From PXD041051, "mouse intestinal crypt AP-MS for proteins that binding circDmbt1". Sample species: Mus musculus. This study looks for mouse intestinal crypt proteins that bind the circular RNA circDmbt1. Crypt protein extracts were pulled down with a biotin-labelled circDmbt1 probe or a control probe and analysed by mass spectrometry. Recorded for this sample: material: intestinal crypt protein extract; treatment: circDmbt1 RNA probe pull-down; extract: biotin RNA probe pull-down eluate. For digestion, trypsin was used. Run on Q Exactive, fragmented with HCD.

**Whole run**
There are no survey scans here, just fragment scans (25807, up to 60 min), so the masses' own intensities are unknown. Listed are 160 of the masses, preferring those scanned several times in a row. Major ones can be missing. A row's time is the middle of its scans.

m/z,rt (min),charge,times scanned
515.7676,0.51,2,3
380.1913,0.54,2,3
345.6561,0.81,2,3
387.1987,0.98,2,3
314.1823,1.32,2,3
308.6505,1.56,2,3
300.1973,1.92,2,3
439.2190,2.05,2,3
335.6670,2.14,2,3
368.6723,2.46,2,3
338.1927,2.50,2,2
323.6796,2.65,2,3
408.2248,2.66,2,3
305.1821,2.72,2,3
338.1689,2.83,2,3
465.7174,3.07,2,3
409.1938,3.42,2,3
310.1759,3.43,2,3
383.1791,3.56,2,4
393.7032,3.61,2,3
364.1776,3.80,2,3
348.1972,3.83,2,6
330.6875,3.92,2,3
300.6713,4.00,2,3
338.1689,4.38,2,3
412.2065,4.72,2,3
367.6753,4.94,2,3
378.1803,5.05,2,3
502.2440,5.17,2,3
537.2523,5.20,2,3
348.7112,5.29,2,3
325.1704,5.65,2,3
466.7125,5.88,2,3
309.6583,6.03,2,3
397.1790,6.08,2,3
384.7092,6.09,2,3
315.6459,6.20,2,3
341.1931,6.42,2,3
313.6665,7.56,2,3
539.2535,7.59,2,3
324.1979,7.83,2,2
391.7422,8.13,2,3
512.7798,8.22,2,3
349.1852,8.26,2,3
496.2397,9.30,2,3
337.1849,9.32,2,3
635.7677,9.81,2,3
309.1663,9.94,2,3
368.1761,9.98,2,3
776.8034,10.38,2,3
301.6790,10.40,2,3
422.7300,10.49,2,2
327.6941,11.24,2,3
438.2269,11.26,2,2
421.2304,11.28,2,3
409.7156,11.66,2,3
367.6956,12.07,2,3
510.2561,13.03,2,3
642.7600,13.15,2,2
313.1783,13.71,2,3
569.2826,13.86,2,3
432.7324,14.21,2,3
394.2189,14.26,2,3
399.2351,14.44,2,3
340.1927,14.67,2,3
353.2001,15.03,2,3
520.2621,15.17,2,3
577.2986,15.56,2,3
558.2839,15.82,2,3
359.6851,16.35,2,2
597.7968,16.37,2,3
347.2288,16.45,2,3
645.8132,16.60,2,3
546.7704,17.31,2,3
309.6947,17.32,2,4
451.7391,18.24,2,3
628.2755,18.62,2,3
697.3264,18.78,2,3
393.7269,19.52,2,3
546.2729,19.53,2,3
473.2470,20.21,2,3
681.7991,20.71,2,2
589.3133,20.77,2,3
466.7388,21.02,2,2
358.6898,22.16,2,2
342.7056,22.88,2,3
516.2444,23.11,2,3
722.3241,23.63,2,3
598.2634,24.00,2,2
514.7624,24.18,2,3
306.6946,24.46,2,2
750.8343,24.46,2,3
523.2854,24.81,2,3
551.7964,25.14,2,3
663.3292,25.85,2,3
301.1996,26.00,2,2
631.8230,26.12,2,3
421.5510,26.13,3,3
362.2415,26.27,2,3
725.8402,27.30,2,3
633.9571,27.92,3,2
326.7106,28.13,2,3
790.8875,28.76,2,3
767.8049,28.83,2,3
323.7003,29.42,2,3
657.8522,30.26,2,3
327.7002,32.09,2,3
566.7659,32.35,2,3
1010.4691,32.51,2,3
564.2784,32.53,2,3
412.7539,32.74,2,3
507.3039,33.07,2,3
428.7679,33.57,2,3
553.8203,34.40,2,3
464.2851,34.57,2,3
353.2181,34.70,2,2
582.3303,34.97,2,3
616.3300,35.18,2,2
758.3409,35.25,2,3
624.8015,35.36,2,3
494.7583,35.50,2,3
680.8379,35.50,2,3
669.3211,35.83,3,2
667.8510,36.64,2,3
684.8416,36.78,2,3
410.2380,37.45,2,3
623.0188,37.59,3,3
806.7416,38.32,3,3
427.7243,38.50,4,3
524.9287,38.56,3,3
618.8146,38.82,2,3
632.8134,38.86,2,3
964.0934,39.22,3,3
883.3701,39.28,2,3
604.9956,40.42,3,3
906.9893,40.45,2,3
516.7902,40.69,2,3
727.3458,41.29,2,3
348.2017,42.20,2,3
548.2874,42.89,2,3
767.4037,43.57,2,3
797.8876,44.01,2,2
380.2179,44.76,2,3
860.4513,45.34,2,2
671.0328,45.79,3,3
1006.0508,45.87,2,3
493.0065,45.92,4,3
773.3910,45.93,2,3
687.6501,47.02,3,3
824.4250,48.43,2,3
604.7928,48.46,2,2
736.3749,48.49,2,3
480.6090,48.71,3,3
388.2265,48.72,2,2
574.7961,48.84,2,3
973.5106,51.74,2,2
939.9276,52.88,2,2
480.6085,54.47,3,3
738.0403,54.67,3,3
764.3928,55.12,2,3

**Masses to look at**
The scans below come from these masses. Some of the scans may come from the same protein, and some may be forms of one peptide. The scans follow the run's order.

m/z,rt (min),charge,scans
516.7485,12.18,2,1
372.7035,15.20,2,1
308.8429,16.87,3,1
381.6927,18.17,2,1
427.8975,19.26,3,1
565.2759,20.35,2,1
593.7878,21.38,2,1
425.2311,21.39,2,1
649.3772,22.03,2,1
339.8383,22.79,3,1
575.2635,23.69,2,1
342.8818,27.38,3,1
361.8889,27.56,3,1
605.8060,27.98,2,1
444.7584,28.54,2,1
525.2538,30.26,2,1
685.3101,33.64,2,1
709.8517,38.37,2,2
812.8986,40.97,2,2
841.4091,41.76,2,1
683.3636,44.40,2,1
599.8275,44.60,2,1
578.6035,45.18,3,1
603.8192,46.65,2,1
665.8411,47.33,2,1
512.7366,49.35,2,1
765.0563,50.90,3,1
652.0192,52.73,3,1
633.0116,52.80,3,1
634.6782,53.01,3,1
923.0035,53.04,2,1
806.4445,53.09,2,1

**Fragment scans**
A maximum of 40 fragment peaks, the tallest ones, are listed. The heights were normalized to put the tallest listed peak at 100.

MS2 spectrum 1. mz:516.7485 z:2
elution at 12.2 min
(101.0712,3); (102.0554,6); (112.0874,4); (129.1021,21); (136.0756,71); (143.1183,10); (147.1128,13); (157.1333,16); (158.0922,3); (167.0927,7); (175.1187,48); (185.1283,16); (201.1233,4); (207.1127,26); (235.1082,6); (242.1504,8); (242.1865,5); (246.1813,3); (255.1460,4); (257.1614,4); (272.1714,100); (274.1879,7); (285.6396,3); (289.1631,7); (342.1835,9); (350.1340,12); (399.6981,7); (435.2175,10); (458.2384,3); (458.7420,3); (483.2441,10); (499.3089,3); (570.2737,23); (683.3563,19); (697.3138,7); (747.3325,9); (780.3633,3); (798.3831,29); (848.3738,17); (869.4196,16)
Peaks accounted for:
ion	m/z
y1+ +R	175.1187
y2+ +N	289.1631
y3+ +H[+57.0215]	483.2441
y4+ +S	570.2737
y4++	285.6396
y5+ +L	683.3563
y5++	342.1835
y6+ +D	798.3831
y6++	399.6981
y7+ +A	869.4196
y7++	435.2175
b2+ +YA	235.1082
b3+ +D	350.1340
y1-NH3+	158.0922
y6-H2O+	780.3633
a2+	207.1127
internal LS	201.1233
immonium R-NH3	112.0874
immonium Y	136.0756
Top hit: YADLSH[+57.0215]NR 0.90
Protein: Arginine--tRNA ligase, cytoplasmic (Rars1, Q9D0I9)

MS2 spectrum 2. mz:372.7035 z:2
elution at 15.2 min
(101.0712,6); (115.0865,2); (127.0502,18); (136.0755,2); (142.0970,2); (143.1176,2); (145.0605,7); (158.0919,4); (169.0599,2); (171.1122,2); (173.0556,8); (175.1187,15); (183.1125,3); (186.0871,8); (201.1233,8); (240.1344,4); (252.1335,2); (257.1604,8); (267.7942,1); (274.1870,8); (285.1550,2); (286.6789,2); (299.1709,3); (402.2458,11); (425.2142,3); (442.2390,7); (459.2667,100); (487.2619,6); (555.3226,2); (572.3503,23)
Peaks accounted for:
ion	m/z
y1+ +R	175.1187
y2+ +V	274.1870
y3+ +Q	402.2458
y4+ +G	459.2667
y5+ +I	572.3503
y5++	286.6789
b2+ +GD	173.0556
y1-NH3+	158.0919
y2-NH3+	257.1604
y4-NH3+	442.2390
y5-NH3+	555.3226
a2+	145.0605
internal IG-CO	143.1176
internal IG	171.1122
internal GQ	186.0871
internal GQV	285.1550
internal IGQ	299.1709
immonium Q	101.0712
Top hit: GDIGQVR 0.95
Protein: Leucine-rich PPR motif-containing protein, mitochondrial (Lrpprc, Q6PB66)

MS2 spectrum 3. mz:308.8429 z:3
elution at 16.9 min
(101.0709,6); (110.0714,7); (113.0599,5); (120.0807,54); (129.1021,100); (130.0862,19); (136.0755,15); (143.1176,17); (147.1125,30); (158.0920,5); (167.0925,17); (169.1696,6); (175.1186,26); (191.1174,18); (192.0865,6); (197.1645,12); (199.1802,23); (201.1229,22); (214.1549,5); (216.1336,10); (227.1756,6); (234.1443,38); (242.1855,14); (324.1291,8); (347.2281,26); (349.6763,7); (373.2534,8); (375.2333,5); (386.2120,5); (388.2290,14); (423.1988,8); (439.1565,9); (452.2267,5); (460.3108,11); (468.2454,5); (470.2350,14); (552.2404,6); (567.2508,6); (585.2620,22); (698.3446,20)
Peaks accounted for:
ion	m/z
y1+ +K	147.1125
y3+ +H[+57.0215]E	470.2350
y4+ +D	585.2620
y5+ +L	698.3446
y5++	349.6763
b2+ +II	227.1756
y1-H2O+	129.1021
y1-NH3+	130.0862
y3-H2O+	452.2267
y4-H2O+	567.2508
a2+	199.1802
internal LDH[+57.0215]	423.1988
internal DH[+57.0215]E	439.1565
internal LDH[+57.0215]E	552.2404
immonium H	110.0714
Top hit: IILDH[+57.0215]EK 0.65; or IILDHE[+57.0215]K 0.10
Protein: Arginine--tRNA ligase, cytoplasmic (Rars1, Q9D0I9), if the peptide is right

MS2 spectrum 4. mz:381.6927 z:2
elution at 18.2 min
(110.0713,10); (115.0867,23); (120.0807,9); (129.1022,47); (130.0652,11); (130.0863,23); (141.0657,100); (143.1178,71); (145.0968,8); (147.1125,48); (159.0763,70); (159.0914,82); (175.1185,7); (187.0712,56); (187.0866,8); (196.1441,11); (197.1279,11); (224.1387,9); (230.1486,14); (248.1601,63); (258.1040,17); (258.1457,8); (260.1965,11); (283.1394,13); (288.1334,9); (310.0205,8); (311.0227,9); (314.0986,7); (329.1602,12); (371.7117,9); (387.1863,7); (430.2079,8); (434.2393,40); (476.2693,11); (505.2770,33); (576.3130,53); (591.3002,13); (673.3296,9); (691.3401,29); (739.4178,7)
Peaks accounted for:
ion	m/z
y1+ +K	147.1125
y2+ +T	248.1601
y3+ +W	434.2393
y4+ +A	505.2770
y5+ +A	576.3130
y6+ +D	691.3401
b2+ +AD	187.0712
y1-H2O+	129.1022
y1-NH3+	130.0863
y2-H2O+	230.1486
y6-H2O+	673.3296
a2+	159.0763
internal WT	288.1334
internal AAW	329.1602
internal AAWT	430.2079
immonium W	159.0914
Top hit: ADAAWTK 0.99
Protein: Leucine-rich PPR motif-containing protein, mitochondrial (Lrpprc, Q6PB66)

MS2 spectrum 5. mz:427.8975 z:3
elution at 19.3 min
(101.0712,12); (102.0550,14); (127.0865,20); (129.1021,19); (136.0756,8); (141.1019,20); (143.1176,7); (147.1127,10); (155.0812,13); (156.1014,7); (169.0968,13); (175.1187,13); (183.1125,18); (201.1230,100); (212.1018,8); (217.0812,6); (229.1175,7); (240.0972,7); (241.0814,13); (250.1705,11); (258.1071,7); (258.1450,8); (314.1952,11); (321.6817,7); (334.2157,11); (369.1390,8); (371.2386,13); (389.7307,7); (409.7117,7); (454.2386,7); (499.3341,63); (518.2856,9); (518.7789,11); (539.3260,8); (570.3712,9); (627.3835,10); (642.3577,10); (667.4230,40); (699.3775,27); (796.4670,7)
Peaks accounted for:
ion	m/z
y1+ +K	147.1127
y4+ +PVR	499.3341
y4++	250.1705
y5+ +A	570.3712
y6+ +P	667.4230
y6++	334.2157
y7+ +E	796.4670
b2+ +DL	229.1175
y1-H2O+	129.1021
y7-H2O++	389.7307
y9-H2O++	518.2856
y9-NH3++	518.7789
a2+	201.1230
internal PA-CO	141.1019
internal PA	169.0968
internal QE-H2O	240.0972
internal QE	258.1071
immonium Q	101.0712
immonium E	102.0550
Top hit: DLQEEPAPVRK 0.99
Protein: Leucine-rich PPR motif-containing protein, mitochondrial (Lrpprc, Q6PB66)

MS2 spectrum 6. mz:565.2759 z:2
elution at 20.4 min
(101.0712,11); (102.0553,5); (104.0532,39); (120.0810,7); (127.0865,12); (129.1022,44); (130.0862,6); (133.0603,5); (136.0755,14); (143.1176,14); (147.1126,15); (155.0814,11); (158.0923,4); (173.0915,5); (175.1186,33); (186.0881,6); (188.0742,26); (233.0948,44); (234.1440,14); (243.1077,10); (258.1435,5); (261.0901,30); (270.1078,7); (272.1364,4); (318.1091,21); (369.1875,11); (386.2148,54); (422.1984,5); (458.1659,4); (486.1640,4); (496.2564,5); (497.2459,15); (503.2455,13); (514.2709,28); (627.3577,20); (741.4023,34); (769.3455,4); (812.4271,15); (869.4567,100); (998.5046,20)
Peaks accounted for:
ion	m/z
y1+ +R	175.1186
y3+ +PN	386.2148
y4+ +Q	514.2709
y5+ +I	627.3577
y6+ +N	741.4023
y7+ +A	812.4271
y8+ +G	869.4567
y9+ +E	998.5046
b2+ +ME	261.0901
b3+ +G	318.1091
y1-NH3+	158.0923
y2-NH3+	272.1364
y3-NH3+	369.1875
y4-NH3+	497.2459
b5-NH3+	486.1640
a2+	233.0948
internal AN	186.0881
internal GAN	243.1077
immonium Q	101.0712
immonium E	102.0553
immonium M	104.0532
Top hit: MEGANIQPNR 0.99
Protein: Leucine-rich PPR motif-containing protein, mitochondrial (Lrpprc, Q6PB66)

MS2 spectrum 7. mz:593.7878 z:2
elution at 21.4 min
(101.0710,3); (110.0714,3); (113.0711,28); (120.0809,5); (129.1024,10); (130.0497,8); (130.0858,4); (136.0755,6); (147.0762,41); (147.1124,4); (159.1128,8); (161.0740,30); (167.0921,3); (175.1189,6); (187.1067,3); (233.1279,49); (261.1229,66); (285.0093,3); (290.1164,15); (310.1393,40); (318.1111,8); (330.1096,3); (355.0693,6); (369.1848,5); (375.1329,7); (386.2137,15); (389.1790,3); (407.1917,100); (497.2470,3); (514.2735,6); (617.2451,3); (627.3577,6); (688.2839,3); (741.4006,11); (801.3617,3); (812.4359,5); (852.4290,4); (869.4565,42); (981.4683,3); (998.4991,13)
Compared with scan 6, this peptide measures about 57.02 Da heavier. Recurring here: scan 6's y1+, y3+, y4+, y5+, y6+, y7+, y8+ and y9+. Shifted by that mass: that scan's b2+ to 318.1111, b3+ to 375.1329.
Peaks accounted for:
ion	m/z
y1+ +R	175.1189
y3+ +PN	386.2137
y4+ +Q	514.2735
y5+ +I	627.3577
y6+ +N	741.4006
y7+ +A	812.4359
y8+ +G	869.4565
y9+ +E	998.4991
b2+ +[+57.0215]-ME	318.1111
b3+ +G	375.1329
b7+	801.3617
y3-NH3+	369.1848
y4-NH3+	497.2470
y8-NH3+	852.4290
y9-NH3+	981.4683
a1+	161.0740
a2+	290.1164
immonium Q	101.0710
Top hit: [+57.0215]-MEGANIQPNR 0.75; or M[+57.0215]EGANIQPNR 0.15
Protein: Leucine-rich PPR motif-containing protein, mitochondrial (Lrpprc, Q6PB66)

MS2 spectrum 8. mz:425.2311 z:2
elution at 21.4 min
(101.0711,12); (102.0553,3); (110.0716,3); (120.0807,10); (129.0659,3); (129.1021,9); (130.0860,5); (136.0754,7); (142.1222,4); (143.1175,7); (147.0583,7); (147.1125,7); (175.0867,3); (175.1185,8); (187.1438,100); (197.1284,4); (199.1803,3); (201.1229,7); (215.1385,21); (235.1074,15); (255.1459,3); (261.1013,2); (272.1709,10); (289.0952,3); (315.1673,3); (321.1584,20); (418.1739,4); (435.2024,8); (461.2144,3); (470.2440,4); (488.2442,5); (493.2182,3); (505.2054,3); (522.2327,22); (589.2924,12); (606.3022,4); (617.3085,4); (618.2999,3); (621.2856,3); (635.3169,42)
Peaks accounted for:
ion	m/z
y1+ +K	147.1125
y2+ +C[+71.0371]	321.1584
y3+ +N	435.2024
y4+ +S	522.2327
y5+ +L	635.3169
b2+ +TL	215.1385
y1-H2O+	129.1021
y1-NH3+	130.0860
y3-NH3+	418.1739
y4-NH3+	505.2054
y5-H2O+	617.3085
b2-H2O+	197.1284
a2+	187.1438
internal LS	201.1229
internal NC[+71.0371]-CO	261.1013
internal NC[+71.0371]	289.0952
internal LSN	315.1673
Top hit: TLLSNC[+71.0371]K 0.90
Protein: Leucine-rich PPR motif-containing protein, mitochondrial (Lrpprc, Q6PB66)

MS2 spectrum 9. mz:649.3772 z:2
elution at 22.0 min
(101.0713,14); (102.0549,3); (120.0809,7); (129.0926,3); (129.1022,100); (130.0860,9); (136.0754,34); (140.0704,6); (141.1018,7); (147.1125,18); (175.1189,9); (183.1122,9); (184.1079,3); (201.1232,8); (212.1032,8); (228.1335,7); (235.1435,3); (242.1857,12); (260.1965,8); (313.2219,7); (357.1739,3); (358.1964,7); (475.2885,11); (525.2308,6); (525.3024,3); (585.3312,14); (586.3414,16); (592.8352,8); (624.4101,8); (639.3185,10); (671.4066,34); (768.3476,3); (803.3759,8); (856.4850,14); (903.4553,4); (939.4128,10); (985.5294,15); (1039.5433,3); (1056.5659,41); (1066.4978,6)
Peaks accounted for:
ion	m/z
y1+ +K	147.1125
y2+ +L	260.1965
y5+ +GSA	475.2885
y7+ +PV	671.4066
y9+ +GQ	856.4850
y10+ +E	985.5294
y11+ +A	1056.5659
y12++ +K	592.8352
b2+ +LK	242.1857
b3+ +A	313.2219
y1-H2O+	129.1022
y1-NH3+	130.0860
y11-NH3+	1039.5433
internal PVGSAL	525.3024
immonium Q	101.0713
immonium E	102.0549
Top hit: LKAEGQPVGSALK 0.99
Protein: Leucine-rich PPR motif-containing protein, mitochondrial (Lrpprc, Q6PB66)

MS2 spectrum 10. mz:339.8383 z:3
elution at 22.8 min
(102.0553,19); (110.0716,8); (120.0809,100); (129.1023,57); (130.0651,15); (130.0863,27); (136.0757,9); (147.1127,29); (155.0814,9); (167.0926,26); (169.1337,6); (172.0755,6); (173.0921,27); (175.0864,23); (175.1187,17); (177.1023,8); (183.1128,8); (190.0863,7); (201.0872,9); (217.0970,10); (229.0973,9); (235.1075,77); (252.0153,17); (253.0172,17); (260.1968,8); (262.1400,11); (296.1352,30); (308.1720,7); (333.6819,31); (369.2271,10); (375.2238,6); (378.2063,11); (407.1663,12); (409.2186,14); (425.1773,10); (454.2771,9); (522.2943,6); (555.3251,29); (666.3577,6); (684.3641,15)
Peaks accounted for:
ion	m/z
y1+ +K	147.1127
y2+ +I	260.1968
y3+ +H[+57.0215]	454.2771
y4+ +T	555.3251
y5+ +E	684.3641
y6++ +A	378.2063
y1-H2O+	129.1023
y1-NH3+	130.0863
y5-H2O+	666.3577
y5-H2O++	333.6819
a2+	235.1075
internal AE-CO	173.0921
internal AE	201.0872
internal TH[+57.0215]	296.1352
internal H[+57.0215]I	308.1720
internal ETH[+57.0215]-H2O	407.1663
internal TH[+57.0215]I	409.2186
internal ETH[+57.0215]	425.1773
immonium E	102.0553
immonium H	110.0716
immonium F	120.0809
Top hit: DFAETH[+57.0215]IK 0.90
Protein: Leucine-rich PPR motif-containing protein, mitochondrial (Lrpprc, Q6PB66)

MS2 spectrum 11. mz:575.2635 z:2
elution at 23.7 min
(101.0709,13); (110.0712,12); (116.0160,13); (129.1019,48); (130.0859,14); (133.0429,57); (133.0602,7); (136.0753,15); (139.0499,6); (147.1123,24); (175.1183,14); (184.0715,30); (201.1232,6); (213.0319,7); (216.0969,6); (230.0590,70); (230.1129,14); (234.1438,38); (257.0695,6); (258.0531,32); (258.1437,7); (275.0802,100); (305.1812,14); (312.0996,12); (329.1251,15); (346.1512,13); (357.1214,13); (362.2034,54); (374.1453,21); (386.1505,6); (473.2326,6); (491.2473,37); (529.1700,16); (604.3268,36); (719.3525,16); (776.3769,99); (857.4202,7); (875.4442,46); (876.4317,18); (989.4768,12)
Peaks accounted for:
ion	m/z
y1+ +K	147.1123
y2+ +S	234.1438
y3+ +A	305.1812
y4+ +G	362.2034
y5+ +E	491.2473
y6+ +I	604.3268
y7+ +D	719.3525
y8+ +G	776.3769
y9+ +V	875.4442
y10+ +N	989.4768
b2+ +C[+57.0215]N	275.0802
b3+ +V	374.1453
y1-H2O+	129.1019
y1-NH3+	130.0859
y5-H2O+	473.2326
b2-H2O+	257.0695
b2-NH3+	258.0531
b3-NH3+	357.1214
b5-NH3+	529.1700
a1+	133.0429
a3+	346.1512
internal GAS	216.0969
Top hit: C[+57.0215]NVGDIEGASK 0.99
Protein: Leucine-rich PPR motif-containing protein, mitochondrial (Lrpprc, Q6PB66)

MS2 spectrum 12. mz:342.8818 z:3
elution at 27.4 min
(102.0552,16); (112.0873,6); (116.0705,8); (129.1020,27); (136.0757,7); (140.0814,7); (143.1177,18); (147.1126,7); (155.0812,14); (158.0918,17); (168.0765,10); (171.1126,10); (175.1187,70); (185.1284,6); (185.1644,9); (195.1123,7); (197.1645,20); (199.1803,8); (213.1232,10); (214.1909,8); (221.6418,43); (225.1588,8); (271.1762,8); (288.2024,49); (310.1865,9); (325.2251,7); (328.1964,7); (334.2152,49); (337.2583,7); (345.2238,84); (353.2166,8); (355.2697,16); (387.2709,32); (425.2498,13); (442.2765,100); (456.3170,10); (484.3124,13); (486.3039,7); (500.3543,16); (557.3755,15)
Peaks accounted for:
ion	m/z
y1+ +R	175.1187
y2+ +I	288.2024
y3+ +G	345.2238
y4+ +P	442.2765
y4++	221.6418
b3+ +KII	355.2697
b4+ +E	484.3124
y1-NH3+	158.0918
y2-NH3+	271.1762
y3-NH3+	328.1964
y4-NH3+	425.2498
b2-NH3+	225.1588
b3-H2O+	337.2583
a2+	214.1909
a4+	456.3170
internal GI-CO	143.1177
internal PG	155.0812
internal GI	171.1126
immonium E	102.0552
immonium R-NH3	112.0873
Top hit: KIIETPGIR 0.99
Protein: Leucine-rich PPR motif-containing protein, mitochondrial (Lrpprc, Q6PB66)

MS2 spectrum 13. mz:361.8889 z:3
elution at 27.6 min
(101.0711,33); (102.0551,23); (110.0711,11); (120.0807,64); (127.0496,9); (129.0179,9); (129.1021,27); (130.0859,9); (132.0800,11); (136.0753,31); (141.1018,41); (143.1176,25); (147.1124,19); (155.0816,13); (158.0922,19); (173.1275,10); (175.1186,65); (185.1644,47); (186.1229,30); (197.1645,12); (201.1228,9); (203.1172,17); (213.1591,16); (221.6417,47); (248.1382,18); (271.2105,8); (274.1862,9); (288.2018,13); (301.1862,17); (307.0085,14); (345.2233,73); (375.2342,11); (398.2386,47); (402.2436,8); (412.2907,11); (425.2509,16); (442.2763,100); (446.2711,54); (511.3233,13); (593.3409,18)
Against scan 12, this peptide measures about 57.02 Da heavier. Shared peaks include that scan's y1+, y2+, y3+, y4+ and y4++. Moved by the same mass: that scan's b3+ to 412.2907.
Peaks accounted for:
ion	m/z
y1+ +R	175.1186
y2+ +I	288.2018
y3+ +G	345.2233
y4+ +P	442.2763
y4++	221.6417
b1+ +[+57.0215]-K	186.1229
b3+ +II	412.2907
y1-NH3+	158.0922
y4-NH3+	425.2509
b2-H2O++	141.1018
b8-H2O++	446.2711
a2+	271.2105
internal PG	155.0816
immonium E	102.0551
Top hit: [+57.0215]-KIIETPGIR 0.75; or K[+57.0215]IIETPGIR 0.05
Protein: Leucine-rich PPR motif-containing protein, mitochondrial (Lrpprc, Q6PB66)

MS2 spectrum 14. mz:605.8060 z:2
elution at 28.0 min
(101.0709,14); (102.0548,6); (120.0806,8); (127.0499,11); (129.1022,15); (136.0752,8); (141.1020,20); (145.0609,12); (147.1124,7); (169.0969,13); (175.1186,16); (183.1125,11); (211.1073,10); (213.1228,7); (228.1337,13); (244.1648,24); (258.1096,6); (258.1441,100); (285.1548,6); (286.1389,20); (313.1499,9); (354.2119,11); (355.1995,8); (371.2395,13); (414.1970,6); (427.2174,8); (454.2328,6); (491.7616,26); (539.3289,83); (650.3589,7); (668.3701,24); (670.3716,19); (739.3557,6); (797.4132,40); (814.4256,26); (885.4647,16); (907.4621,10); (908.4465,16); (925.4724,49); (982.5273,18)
Peaks accounted for:
ion	m/z
y1+ +R	175.1186
y3+ +PV	371.2395
y5+ +PA	539.3289
y6+ +E	668.3701
y7+ +E	797.4132
y8+ +Q	925.4724
b2+ +[+57.0215]-DL	286.1389
b3+ +Q	414.1970
y3-NH3+	354.2119
y6-H2O+	650.3589
y8-H2O+	907.4621
y8-NH3+	908.4465
y8-H2O++	454.2328
a1+	145.0609
a2+	258.1441
internal PA-CO	141.1020
internal PA	169.0969
internal QE	258.1096
immonium Q	101.0709
immonium E	102.0548
Top hit: [+57.0215]-DLQEEPAPVR 0.65
Protein: Leucine-rich PPR motif-containing protein, mitochondrial (Lrpprc, Q6PB66), if the peptide is right

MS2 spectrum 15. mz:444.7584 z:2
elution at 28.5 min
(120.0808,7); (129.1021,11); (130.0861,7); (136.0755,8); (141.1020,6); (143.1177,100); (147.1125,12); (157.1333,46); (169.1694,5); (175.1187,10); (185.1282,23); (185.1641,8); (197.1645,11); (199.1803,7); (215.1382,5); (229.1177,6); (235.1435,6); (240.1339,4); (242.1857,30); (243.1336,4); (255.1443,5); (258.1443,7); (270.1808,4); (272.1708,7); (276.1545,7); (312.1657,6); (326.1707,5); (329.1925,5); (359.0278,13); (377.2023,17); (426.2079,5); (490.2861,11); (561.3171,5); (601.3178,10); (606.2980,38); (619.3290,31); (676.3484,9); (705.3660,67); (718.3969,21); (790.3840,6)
Peaks accounted for:
ion	m/z
y1+ +K	147.1125
y2+ +E	276.1545
y3+ +T	377.2023
y4+ +L	490.2861
y5+ +E	619.3290
y6+ +V	718.3969
b2+ +[+57.0215]-LV	270.1808
y1-H2O+	129.1021
y1-NH3+	130.0861
y2-H2O+	258.1443
y5-H2O+	601.3178
a1+	143.1177
a2+	242.1857
internal LT	215.1382
internal VE	229.1177
internal EL	243.1336
Top hit: [+57.0215]-LVELTEK 0.90
Protein: Leucine-rich PPR motif-containing protein, mitochondrial (Lrpprc, Q6PB66)

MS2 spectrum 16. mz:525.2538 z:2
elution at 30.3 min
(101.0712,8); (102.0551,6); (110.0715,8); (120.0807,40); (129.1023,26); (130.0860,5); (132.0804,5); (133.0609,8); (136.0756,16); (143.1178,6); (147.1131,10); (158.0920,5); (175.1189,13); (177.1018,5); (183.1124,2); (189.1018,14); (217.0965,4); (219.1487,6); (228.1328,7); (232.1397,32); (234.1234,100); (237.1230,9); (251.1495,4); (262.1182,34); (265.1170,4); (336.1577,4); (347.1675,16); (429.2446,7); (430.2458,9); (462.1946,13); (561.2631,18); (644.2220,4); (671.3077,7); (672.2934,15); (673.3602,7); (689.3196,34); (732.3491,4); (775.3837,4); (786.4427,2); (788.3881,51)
Peaks accounted for:
ion	m/z
y1+ +R	175.1189
y2+ +G	232.1397
y3+ +D	347.1675
y4+ +D	462.1946
y5+ +V	561.2631
y6+ +Q	689.3196
y7+ +V	788.3881
b2+ +[+57.0215]-GF	262.1182
y1-NH3+	158.0920
y6-H2O+	671.3077
y6-NH3+	672.2934
y6-H2O++	336.1577
a2+	234.1234
internal VQ	228.1328
immonium Q	101.0712
immonium F	120.0807
Top hit: [+57.0215]-GFVQVDDGR 0.65
Protein: Arginine--tRNA ligase, cytoplasmic (Rars1, Q9D0I9), if the peptide is right

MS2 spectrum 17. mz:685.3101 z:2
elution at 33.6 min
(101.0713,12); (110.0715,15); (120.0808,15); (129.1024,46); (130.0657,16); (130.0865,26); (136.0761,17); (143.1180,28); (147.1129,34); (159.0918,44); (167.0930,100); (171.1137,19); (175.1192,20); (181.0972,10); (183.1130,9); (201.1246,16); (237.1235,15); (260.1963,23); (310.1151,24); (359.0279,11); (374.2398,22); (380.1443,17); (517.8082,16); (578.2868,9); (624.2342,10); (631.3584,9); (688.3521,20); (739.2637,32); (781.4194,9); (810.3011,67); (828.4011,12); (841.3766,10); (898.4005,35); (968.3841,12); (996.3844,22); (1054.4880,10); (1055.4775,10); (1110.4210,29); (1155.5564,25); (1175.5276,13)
Peaks accounted for:
ion	m/z
y1+ +K	147.1129
y2+ +L	260.1963
y3+ +N	374.2398
y5+ +AW	631.3584
y10+	1175.5276
b2+ +H[+57.0215]D	310.1151
b5+ +NAE	624.2342
b6+ +D	739.2637
b7+ +A	810.3011
b8+ +W	996.3844
b9+ +N	1110.4210
y1-H2O+	129.1024
y1-NH3+	130.0865
a1+	167.0930
a8+	968.3841
immonium H	110.0715
immonium W	159.0918
Top hit: H[+57.0215]DNAEDAWNLK 0.60; or [+57.0215]-HDNAEDAWNLK 0.30
Protein: Leucine-rich PPR motif-containing protein, mitochondrial (Lrpprc, Q6PB66)

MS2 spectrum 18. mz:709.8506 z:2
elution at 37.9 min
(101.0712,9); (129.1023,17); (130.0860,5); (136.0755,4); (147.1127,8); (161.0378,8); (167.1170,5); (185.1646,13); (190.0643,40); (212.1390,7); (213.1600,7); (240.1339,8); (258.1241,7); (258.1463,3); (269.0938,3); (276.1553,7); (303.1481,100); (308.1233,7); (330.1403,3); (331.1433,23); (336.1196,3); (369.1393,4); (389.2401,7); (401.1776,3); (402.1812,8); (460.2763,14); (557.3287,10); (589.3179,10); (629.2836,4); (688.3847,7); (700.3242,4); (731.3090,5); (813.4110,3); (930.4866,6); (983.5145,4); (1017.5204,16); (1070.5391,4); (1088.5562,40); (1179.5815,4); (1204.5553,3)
Peaks accounted for:
ion	m/z
y1+ +K	147.1127
y2+ +E	276.1553
y3+ +L	389.2401
y4+ +A	460.2763
y5+ +E	589.3179
y6+ +V	688.3847
y8+ +NQ	930.4866
y9+ +S	1017.5204
y10+ +A	1088.5562
b2+ +[+57.0215]-C[+57.0215]I	331.1433
b3+ +A	402.1812
b6+ +SNQ	731.3090
y1-H2O+	129.1023
y1-NH3+	130.0860
y2-H2O+	258.1463
y10-H2O+	1070.5391
a1+	190.0643
a2+	303.1481
internal SNQ	330.1403
internal ASNQ	401.1776
immonium Q	101.0712
Top hit: [+57.0215]-C[+57.0215]IASNQVEALEK 0.45
Protein: Leucine-rich PPR motif-containing protein, mitochondrial (Lrpprc, Q6PB66), if the peptide is right

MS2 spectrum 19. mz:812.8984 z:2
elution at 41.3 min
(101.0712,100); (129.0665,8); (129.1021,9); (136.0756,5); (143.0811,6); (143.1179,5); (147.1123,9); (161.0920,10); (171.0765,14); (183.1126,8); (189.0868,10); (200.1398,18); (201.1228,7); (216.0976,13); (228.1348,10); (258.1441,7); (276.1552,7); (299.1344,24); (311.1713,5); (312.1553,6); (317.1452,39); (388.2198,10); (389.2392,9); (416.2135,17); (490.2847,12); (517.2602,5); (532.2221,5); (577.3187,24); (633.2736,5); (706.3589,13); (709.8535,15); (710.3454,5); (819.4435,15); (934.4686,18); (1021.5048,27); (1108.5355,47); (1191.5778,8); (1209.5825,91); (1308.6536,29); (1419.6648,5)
Peaks accounted for:
ion	m/z
y1+ +K	147.1123
y2+ +E	276.1552
y3+ +L	389.2392
y4+ +T	490.2847
y5+ +S	577.3187
y6+ +E	706.3589
y7+ +L	819.4435
y8+ +D	934.4686
y9+ +S	1021.5048
y10+ +S	1108.5355
y11+ +T	1209.5825
y12+ +V	1308.6536
b2+ +TS	189.0868
b3+ +Q	317.1452
b4+ +V	416.2135
b5+ +T	517.2602
y1-H2O+	129.1021
y2-H2O+	258.1441
y11-H2O+	1191.5778
y13-H2O++	709.8535
y13-NH3++	710.3454
b2-H2O+	171.0765
b3-H2O+	299.1344
a2+	161.0920
a4+	388.2198
internal VT-H2O	183.1126
internal QV-CO	200.1398
internal VT	201.1228
internal SQ	216.0976
internal QV	228.1348
immonium Q	101.0712
Top hit: TSQVTSSDLESTLEK 0.99
Protein: Leucine-rich PPR motif-containing protein, mitochondrial (Lrpprc, Q6PB66)

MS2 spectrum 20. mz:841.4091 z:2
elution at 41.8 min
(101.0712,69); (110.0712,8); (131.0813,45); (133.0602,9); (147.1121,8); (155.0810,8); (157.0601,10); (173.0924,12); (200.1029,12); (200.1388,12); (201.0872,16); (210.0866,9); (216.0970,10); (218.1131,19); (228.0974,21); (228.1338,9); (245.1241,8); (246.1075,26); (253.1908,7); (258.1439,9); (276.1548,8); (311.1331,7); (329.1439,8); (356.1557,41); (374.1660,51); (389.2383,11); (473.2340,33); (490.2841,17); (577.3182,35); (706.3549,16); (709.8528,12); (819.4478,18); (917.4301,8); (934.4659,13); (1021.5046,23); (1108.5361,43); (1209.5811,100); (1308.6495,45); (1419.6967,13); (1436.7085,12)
Against scan 19, the neutral mass is about 57.02 Da heavier. Shared peaks include scan 19's y5+, y6+, y7+, y8+, y9+, y10+, y11+ and y12+. Moved by the same mass: that scan's b2+ to 246.1075, b3+ to 374.1660, b4+ to 473.2340.
Peaks accounted for:
ion	m/z
y1+ +K	147.1121
y2+ +E	276.1548
y3+ +L	389.2383
y4+ +T	490.2841
y5+ +S	577.3182
y6+ +E	706.3549
y7+ +L	819.4478
y8+ +D	934.4659
y9+ +S	1021.5046
y10+ +S	1108.5361
y11+ +T	1209.5811
y12+ +V	1308.6495
y13+ +Q	1436.7085
b2+ +[+57.0215]-TS	246.1075
b3+ +Q	374.1660
b4+ +V	473.2340
y2-H2O+	258.1439
y13-H2O++	709.8528
b2-H2O+	228.0974
b3-H2O+	356.1557
a1+	131.0813
a2+	218.1131
internal QV-CO	200.1388
internal SQ	216.0970
internal QV	228.1338
immonium Q	101.0712
Top hit: [+57.0215]-TSQVTSSDLESTLEK 0.70
Protein: Leucine-rich PPR motif-containing protein, mitochondrial (Lrpprc, Q6PB66), if the peptide is right

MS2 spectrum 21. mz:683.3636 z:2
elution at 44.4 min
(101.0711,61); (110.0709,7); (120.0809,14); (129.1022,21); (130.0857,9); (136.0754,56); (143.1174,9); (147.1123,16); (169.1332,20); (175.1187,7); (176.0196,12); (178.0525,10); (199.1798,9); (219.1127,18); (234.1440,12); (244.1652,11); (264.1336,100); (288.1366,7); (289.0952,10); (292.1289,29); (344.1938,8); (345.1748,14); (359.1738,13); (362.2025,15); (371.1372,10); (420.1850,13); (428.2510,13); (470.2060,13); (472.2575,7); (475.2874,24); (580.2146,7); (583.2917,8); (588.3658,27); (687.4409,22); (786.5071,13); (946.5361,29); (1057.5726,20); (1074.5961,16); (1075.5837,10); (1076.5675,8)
Peaks accounted for:
ion	m/z
y1+ +K	147.1123
y2+ +S	234.1440
y3+ +Q	362.2025
y4+ +L	475.2874
y5+ +L	588.3658
y6+ +V	687.4409
y7+ +V	786.5071
y8+ +C[+57.0215]	946.5361
y9+ +Q	1074.5961
b2+ +[+57.0215]-AY	292.1289
b3+ +Q	420.1850
b4+ +C[+57.0215]	580.2146
y1-H2O+	129.1022
y1-NH3+	130.0857
y3-H2O+	344.1938
y3-NH3+	345.1748
y9-NH3+	1057.5726
a1+	101.0711
a2+	264.1336
internal QC[+57.0215]	289.0952
internal C[+57.0215]VV	359.1738
internal C[+57.0215]VVL	472.2575
immonium Y	136.0754
Top hit: [+57.0215]-AYQC[+57.0215]VVLLQSK 0.70
Protein: Arginine--tRNA ligase, cytoplasmic (Rars1, Q9D0I9), if the peptide is right

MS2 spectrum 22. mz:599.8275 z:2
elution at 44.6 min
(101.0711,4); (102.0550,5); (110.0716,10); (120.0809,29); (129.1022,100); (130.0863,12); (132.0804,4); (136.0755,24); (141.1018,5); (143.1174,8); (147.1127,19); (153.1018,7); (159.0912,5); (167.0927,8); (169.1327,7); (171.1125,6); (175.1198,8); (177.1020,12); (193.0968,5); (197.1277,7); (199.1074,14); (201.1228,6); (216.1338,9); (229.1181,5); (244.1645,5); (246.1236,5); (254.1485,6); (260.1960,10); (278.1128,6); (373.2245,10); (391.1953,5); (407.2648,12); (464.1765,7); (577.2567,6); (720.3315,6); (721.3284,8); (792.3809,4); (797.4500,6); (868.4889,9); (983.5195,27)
Peaks accounted for:
ion	m/z
y1+ +K	147.1127
y2+ +L	260.1960
y3+ +F	407.2648
y6+ +YNI	797.4500
y7+ +A	868.4889
y8+ +D	983.5195
b2+ +SK	216.1338
b7+	792.3809
y1-H2O+	129.1022
y1-NH3+	130.0863
b2-NH3+	199.1074
internal YNI	391.1953
internal DAYN	464.1765
immonium F	120.0809
immonium Y	136.0755
Top hit: SKDAYNIFLK 0.99
Protein: Leucine-rich PPR motif-containing protein, mitochondrial (Lrpprc, Q6PB66)

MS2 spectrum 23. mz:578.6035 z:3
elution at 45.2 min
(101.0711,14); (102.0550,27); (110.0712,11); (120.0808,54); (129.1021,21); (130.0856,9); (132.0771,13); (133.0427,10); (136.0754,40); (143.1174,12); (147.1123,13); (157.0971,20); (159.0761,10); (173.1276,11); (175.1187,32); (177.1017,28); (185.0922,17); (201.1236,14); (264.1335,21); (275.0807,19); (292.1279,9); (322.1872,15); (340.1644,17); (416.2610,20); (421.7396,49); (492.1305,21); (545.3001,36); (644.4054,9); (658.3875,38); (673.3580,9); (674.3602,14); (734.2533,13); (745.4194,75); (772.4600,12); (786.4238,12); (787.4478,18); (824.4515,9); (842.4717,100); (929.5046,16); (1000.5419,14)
Peaks accounted for:
ion	m/z
y1+ +R	175.1187
y3+ +QL	416.2610
y4+ +E	545.3001
y5+ +L	658.3875
y6+ +S	745.4194
y7+ +P	842.4717
y7++	421.7396
y8+ +S	929.5046
y9+ +A	1000.5419
b2+ +NC[+57.0215]	275.0807
b4+ +GC[+57.0215]	492.1305
b6+ +LE	734.2533
internal SP-CO	157.0971
internal AS	159.0761
internal SL-CO	173.1276
internal SP	185.0922
internal SL	201.1236
immonium Q	101.0711
immonium E	102.0550
immonium C(cam)	133.0427
Top hit: NC[+57.0215]GC[+57.0215]LEASPSLEQLR 0.99
Protein: Arginine--tRNA ligase, cytoplasmic (Rars1, Q9D0I9)

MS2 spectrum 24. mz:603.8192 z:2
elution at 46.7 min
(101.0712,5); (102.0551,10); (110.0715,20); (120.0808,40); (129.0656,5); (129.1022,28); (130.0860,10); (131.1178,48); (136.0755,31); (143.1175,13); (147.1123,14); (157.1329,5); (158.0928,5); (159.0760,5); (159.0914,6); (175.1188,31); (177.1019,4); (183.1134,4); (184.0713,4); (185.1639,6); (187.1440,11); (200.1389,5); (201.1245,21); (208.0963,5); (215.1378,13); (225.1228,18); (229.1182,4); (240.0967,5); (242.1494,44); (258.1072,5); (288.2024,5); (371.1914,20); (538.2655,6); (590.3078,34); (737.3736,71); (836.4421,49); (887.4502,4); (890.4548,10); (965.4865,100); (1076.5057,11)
Peaks accounted for:
ion	m/z
y1+ +R	175.1188
y2+ +I	288.2024
y5+ +GC[+71.0371]A	590.3078
y6+ +F	737.3736
y7+ +V	836.4421
y8+ +E	965.4865
b2+ +LQ	242.1494
b3+ +E	371.1914
y1-NH3+	158.0928
y9-H2O++	538.2655
b2-NH3+	225.1228
internal EV-CO	201.1245
internal EV	229.1182
internal QE-H2O	240.0967
internal QE	258.1072
immonium Q	101.0712
immonium E	102.0551
immonium F	120.0808
Top hit: LQEVFGC[+71.0371]AIR 0.70
Protein: Arginine--tRNA ligase, cytoplasmic (Rars1, Q9D0I9), if the peptide is right

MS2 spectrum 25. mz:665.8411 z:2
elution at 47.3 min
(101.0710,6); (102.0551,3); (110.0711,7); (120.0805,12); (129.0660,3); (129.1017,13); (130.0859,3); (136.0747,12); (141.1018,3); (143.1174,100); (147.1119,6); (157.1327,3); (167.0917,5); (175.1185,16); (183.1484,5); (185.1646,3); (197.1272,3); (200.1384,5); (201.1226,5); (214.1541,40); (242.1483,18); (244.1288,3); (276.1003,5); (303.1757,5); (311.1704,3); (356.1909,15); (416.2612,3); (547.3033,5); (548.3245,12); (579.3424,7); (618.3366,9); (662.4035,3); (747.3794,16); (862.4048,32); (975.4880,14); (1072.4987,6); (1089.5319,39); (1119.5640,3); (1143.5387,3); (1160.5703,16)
Peaks accounted for:
ion	m/z
y1+ +R	175.1185
y2+ +Q	303.1757
y3+ +L	416.2612
y4+ +M	547.3033
y5+ +A	618.3366
y6+ +E	747.3794
y7+ +D	862.4048
y8+ +I	975.4880
y9+ +N	1089.5319
y10+ +A	1160.5703
b2+ +[+57.0215]-LA	242.1483
b3+ +N	356.1909
y9-NH3+	1072.4987
y10-NH3+	1143.5387
a1+	143.1174
a2+	214.1541
immonium Q	101.0710
immonium E	102.0551
Top hit: [+57.0215]-LANIDEAMLQR 0.80
Protein: Arginine--tRNA ligase, cytoplasmic (Rars1, Q9D0I9), if the peptide is right

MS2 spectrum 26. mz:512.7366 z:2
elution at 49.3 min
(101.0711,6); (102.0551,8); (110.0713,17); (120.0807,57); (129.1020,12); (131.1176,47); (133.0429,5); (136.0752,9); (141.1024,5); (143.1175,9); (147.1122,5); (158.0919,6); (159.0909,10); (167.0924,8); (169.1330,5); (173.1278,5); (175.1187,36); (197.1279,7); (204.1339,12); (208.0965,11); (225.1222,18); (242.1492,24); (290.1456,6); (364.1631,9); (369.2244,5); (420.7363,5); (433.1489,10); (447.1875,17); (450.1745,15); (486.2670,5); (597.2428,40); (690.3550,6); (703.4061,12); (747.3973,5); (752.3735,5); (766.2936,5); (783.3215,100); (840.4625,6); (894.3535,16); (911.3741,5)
Peaks accounted for:
ion	m/z
y1+ +R	175.1187
y2+ +D	290.1456
y3+ +C[+57.0215]	450.1745
y4+ +F	597.2428
y5+ +W	783.3215
y6+ +Q	911.3741
b2+ +LQ	242.1492
y1-NH3+	158.0919
y3-NH3+	433.1489
y5-NH3+	766.2936
y6-NH3+	894.3535
y6-H2O++	447.1875
b2-NH3+	225.1222
immonium Q	101.0711
immonium F	120.0807
immonium C(cam)	133.0429
immonium W	159.0909
Top hit: LQWFC[+57.0215]DR 0.99
Protein: Leucine-rich PPR motif-containing protein, mitochondrial (Lrpprc, Q6PB66)

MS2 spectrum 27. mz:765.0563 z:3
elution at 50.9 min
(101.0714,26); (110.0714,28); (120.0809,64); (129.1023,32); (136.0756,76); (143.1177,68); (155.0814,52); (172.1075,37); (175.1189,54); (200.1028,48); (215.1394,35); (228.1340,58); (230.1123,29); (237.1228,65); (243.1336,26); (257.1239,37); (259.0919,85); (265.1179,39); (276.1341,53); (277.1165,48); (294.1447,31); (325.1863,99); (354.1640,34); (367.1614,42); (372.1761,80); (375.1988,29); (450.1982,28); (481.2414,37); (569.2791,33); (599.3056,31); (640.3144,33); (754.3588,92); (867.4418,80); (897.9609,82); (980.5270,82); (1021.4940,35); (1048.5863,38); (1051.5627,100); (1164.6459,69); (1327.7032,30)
Peaks accounted for:
ion	m/z
y1+ +R	175.1189
y3+ +AE	375.1988
y4+ +H[+57.0215]	569.2791
y5+ +A	640.3144
y6+ +N	754.3588
y7+ +L	867.4418
y8+ +L	980.5270
y9+ +A	1051.5627
y10+ +L	1164.6459
y11+ +Y	1327.7032
y16++	897.9609
b2+ +QA	200.1028
b3+ +G	257.1239
y4-H2O++	276.1341
b5-H2O+	481.2414
a1+	101.0714
a2+	172.1075
internal PG	155.0814
internal IE-CO	215.1394
internal LN	228.1340
internal TY-CO	237.1228
internal IE	243.1336
internal TY	265.1179
internal PGPD	367.1614
immonium H	110.0714
immonium Y	136.0756
Top hit: QAGIEPGPDTYLALLNAH[+57.0215]AER 0.90
Protein: Leucine-rich PPR motif-containing protein, mitochondrial (Lrpprc, Q6PB66)

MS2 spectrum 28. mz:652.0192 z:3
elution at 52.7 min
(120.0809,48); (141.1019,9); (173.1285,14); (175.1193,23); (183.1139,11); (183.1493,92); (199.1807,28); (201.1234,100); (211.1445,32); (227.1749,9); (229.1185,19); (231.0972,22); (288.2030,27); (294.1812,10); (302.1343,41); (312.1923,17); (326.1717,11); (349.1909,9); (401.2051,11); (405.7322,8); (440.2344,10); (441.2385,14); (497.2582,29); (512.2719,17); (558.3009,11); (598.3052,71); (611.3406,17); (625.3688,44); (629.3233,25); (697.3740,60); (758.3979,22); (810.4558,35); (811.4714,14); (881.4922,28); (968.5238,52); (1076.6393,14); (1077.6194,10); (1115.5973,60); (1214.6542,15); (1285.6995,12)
Peaks accounted for:
ion	m/z
y1+ +R	175.1193
y3+ +H[+57.0215]A	440.2344
y4+ +G	497.2582
y5+ +T	598.3052
y6+ +V	697.3740
y6++	349.1909
y7+ +L	810.4558
y7++	405.7322
y8+ +A	881.4922
y9+ +S	968.5238
y10+ +F	1115.5973
y10++	558.3009
y11+ +V	1214.6542
y12+ +A	1285.6995
y14++ +TE	758.3979
b2+ +DL	229.1185
b3+ +P	326.1717
a2+	201.1234
internal LP-CO	183.1493
internal LP	211.1445
internal TE	231.0972
internal PIT-H2O	294.1812
internal TEA	302.1343
internal PIT	312.1923
internal TEAV	401.2051
internal PITEA	512.2719
internal PITEAV	611.3406
immonium F	120.0809
Top hit: DLPITEAVFSALVTGH[+57.0215]AR 0.75
Protein: Leucine-rich PPR motif-containing protein, mitochondrial (Lrpprc, Q6PB66), if the peptide is right

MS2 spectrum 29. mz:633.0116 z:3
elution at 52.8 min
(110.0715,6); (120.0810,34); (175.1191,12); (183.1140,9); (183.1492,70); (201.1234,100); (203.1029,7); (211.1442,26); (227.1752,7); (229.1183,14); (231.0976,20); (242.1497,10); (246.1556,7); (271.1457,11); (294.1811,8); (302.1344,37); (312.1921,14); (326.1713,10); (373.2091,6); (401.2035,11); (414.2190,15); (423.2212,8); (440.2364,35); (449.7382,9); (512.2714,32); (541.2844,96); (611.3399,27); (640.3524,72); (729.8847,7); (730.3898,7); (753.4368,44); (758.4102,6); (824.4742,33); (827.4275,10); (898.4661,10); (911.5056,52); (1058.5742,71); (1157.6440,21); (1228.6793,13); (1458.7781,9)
Peaks accounted for:
ion	m/z
y1+ +R	175.1191
y2+ +A	246.1556
y4+ +GH	440.2364
y5+ +T	541.2844
y5++	271.1457
y6+ +V	640.3524
y7+ +L	753.4368
y8+ +A	824.4742
y9+ +S	911.5056
y10+ +F	1058.5742
y11+ +V	1157.6440
y12+ +A	1228.6793
y14+ +TE	1458.7781
y14++	729.8847
b2+ +DL	229.1183
b3+ +P	326.1713
a2+	201.1234
internal LP-CO	183.1492
internal TE-CO	203.1029
internal LP	211.1442
internal TE	231.0976
internal PIT-H2O	294.1811
internal TEA	302.1344
internal PIT	312.1921
internal TEAV	401.2035
internal PITEA	512.2714
internal PITEAV	611.3399
immonium H	110.0715
immonium F	120.0810
y14++ isotope	730.3898
Top hit: DLPITEAVFSALVTGHAR 0.99
Protein: Leucine-rich PPR motif-containing protein, mitochondrial (Lrpprc, Q6PB66)

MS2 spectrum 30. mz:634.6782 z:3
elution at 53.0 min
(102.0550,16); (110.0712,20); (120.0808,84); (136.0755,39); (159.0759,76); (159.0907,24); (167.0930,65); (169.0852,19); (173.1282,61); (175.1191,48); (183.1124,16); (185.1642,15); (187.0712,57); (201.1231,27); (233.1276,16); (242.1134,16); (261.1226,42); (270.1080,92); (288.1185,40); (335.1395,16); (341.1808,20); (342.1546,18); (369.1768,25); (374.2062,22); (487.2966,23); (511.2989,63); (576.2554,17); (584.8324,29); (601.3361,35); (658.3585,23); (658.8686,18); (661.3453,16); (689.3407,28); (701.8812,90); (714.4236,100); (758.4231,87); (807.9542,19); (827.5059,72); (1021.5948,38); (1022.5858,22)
Peaks accounted for:
ion	m/z
y1+ +R	175.1191
y5+	487.2966
y6+ +N	601.3361
y7+ +L	714.4236
y8+ +I	827.5059
y9+ +H[+57.0215]	1021.5948
y9++	511.2989
y10++ +F	584.8324
y11++ +F	658.3585
y12++ +S	701.8812
y13++ +L	758.4231
y14++ +V	807.9542
b2+ +DA	187.0712
b3+ +T	288.1185
b3-H2O+	270.1080
b4-H2O+	369.1768
a2+	159.0759
internal TV-CO	173.1282
internal TV-H2O	183.1124
internal TV	201.1231
internal FH[+57.0215]	342.1546
internal SFFH[+57.0215]	576.2554
immonium H	110.0712
immonium F	120.0808
Top hit: DATVLSFFH[+57.0215]ILNGAALR 0.90
Protein: Leucine-rich PPR motif-containing protein, mitochondrial (Lrpprc, Q6PB66)

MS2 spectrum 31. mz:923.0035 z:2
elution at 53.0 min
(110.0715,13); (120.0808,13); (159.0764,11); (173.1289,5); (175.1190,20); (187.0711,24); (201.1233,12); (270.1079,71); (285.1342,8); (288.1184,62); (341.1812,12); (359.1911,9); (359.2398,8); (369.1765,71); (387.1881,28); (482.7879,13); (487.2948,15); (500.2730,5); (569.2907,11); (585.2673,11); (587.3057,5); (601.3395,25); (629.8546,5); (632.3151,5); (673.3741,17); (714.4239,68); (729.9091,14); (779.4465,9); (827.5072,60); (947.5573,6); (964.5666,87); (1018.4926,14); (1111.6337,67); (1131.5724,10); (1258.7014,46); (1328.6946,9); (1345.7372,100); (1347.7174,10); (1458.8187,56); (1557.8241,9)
Relative to scan 30, the neutral mass is about 57.02 Da lighter. The peaks in common include scan 30's b2+, b3+, y1+, y5+, y6+, y7+ and y8+. Shifted by that mass, divided by the ion's charge: that scan's y9+ to 964.5666, y9++ to 482.7879, y11++ to 629.8546, y12++ to 673.3741, y13++ to 729.9091.
Peaks accounted for:
ion	m/z
y1+ +R	175.1190
y3+ +AL	359.2398
y5+ +GA	487.2948
y6+ +N	601.3395
y7+ +L	714.4239
y8+ +I	827.5072
y9+ +H	964.5666
y9++	482.7879
y10+ +F	1111.6337
y11+ +F	1258.7014
y11++	629.8546
y12+ +S	1345.7372
y12++	673.3741
y13+ +L	1458.8187
y13++	729.9091
y14++ +V	779.4465
b2+ +DA	187.0711
b3+ +T	288.1184
b4+ +V	387.1881
b5+ +L	500.2730
b6+ +S	587.3057
b9+ +FFH	1018.4926
b10+ +I	1131.5724
y12-NH3+	1328.6946
b3-H2O+	270.1079
b4-H2O+	369.1765
b6-H2O+	569.2907
a2+	159.0764
a4+	359.1911
internal TV-CO	173.1289
internal TV	201.1233
internal FH	285.1342
immonium H	110.0715
immonium F	120.0808
Top hit: DATVLSFFHILNGAALR 0.99
Protein: Leucine-rich PPR motif-containing protein, mitochondrial (Lrpprc, Q6PB66)

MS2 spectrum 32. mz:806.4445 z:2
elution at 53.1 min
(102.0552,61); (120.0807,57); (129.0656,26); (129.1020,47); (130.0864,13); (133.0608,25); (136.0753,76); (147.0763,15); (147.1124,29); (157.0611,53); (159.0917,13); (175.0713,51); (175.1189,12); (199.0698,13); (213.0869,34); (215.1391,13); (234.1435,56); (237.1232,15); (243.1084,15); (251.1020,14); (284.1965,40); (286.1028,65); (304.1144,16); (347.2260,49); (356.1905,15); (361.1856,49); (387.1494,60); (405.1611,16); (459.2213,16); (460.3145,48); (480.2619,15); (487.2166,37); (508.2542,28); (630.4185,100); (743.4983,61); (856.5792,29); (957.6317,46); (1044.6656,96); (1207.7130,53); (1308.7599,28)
Peaks accounted for:
ion	m/z
y1+ +K	147.1124
y2+ +S	234.1435
y3+ +L	347.2260
y4+ +L	460.3145
y6+ +GL	630.4185
y7+ +I	743.4983
y8+ +L	856.5792
y9+ +T	957.6317
y10+ +S	1044.6656
y11+ +Y	1207.7130
y12+ +T	1308.7599
b2+ +SS	175.0713
b3+ +E	304.1144
b4+ +T	405.1611
y1-H2O+	129.1020
y1-NH3+	130.0864
b2-H2O+	157.0611
b3-H2O+	286.1028
b4-H2O+	387.1494
a2+	147.0763
internal TL	215.1391
internal YS	251.1020
internal LIG	284.1965
immonium E	102.0552
immonium Y	136.0753
Top hit: SSETYSTLIGLLLSK 0.99
Protein: Leucine-rich PPR motif-containing protein, mitochondrial (Lrpprc, Q6PB66)

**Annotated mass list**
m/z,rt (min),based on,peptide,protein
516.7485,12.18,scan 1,YADLSH[+57.0215]NR,Rars1
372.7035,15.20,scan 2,GDIGQVR,Lrpprc
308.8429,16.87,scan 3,IILDH[+57.0215]EK (uncertain),"Rars1, if the peptide is right"
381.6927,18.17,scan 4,ADAAWTK,Lrpprc
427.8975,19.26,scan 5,DLQEEPAPVRK,Lrpprc
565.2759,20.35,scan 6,MEGANIQPNR,Lrpprc
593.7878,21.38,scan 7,[+57.0215]-MEGANIQPNR (site uncertain),Lrpprc
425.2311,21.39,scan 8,TLLSNC[+71.0371]K,Lrpprc
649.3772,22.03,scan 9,LKAEGQPVGSALK,Lrpprc
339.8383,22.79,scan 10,DFAETH[+57.0215]IK,Lrpprc
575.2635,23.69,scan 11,C[+57.0215]NVGDIEGASK,Lrpprc
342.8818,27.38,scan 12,KIIETPGIR,Lrpprc
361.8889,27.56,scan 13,[+57.0215]-KIIETPGIR (site uncertain),Lrpprc
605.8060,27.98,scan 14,[+57.0215]-DLQEEPAPVR (uncertain),"Lrpprc, if the peptide is right"
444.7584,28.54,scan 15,[+57.0215]-LVELTEK,Lrpprc
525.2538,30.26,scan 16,[+57.0215]-GFVQVDDGR (uncertain),"Rars1, if the peptide is right"
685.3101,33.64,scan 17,H[+57.0215]DNAEDAWNLK (site uncertain),Lrpprc
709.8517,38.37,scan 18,[+57.0215]-C[+57.0215]IASNQVEALEK (only a guess),"Lrpprc, if the peptide is right"
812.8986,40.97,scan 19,TSQVTSSDLESTLEK,Lrpprc
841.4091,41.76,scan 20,[+57.0215]-TSQVTSSDLESTLEK (uncertain),"Lrpprc, if the peptide is right"
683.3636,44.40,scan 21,[+57.0215]-AYQC[+57.0215]VVLLQSK (uncertain),"Rars1, if the peptide is right"
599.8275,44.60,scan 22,SKDAYNIFLK,Lrpprc
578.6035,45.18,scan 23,NC[+57.0215]GC[+57.0215]LEASPSLEQLR,Rars1
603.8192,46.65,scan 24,LQEVFGC[+71.0371]AIR (uncertain),"Rars1, if the peptide is right"
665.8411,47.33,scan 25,[+57.0215]-LANIDEAMLQR (uncertain),"Rars1, if the peptide is right"
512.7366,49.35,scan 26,LQWFC[+57.0215]DR,Lrpprc
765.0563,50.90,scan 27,QAGIEPGPDTYLALLNAH[+57.0215]AER,Lrpprc
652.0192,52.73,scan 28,DLPITEAVFSALVTGH[+57.0215]AR (uncertain),"Lrpprc, if the peptide is right"
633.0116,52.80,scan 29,DLPITEAVFSALVTGHAR,Lrpprc
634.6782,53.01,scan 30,DATVLSFFH[+57.0215]ILNGAALR,Lrpprc
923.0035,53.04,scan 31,DATVLSFFHILNGAALR,Lrpprc
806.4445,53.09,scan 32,SSETYSTLIGLLLSK,Lrpprc

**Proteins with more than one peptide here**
- Scans 1 and 23: 2 peptides of Arginine--tRNA ligase, cytoplasmic (Rars1, Q9D0I9). These scans cover residues 31-45 and 505-512 of its 660 residues. Scans 3, 16, 21, 24 and 25 may belong here too.
- Scans 2, 4, 5, 6, 7, 8, 9, 10, 11, 12, 13, 15, 17, 19, 22, 26, 27, 29, 30, 31 and 32: 18 peptides of Leucine-rich PPR motif-containing protein, mitochondrial (Lrpprc, Q6PB66). These scans cover residues 67-77, 187-196, 207-217, 226-243, 259-286, 655-682, 723-733, 782-798, 908-916, 922-928, 941-947, 973-979, 1037-1043, 1047-1056, 1065-1079 and 1090-1097 of its 1392 residues. Scans 14, 18, 20 and 28 may belong here too.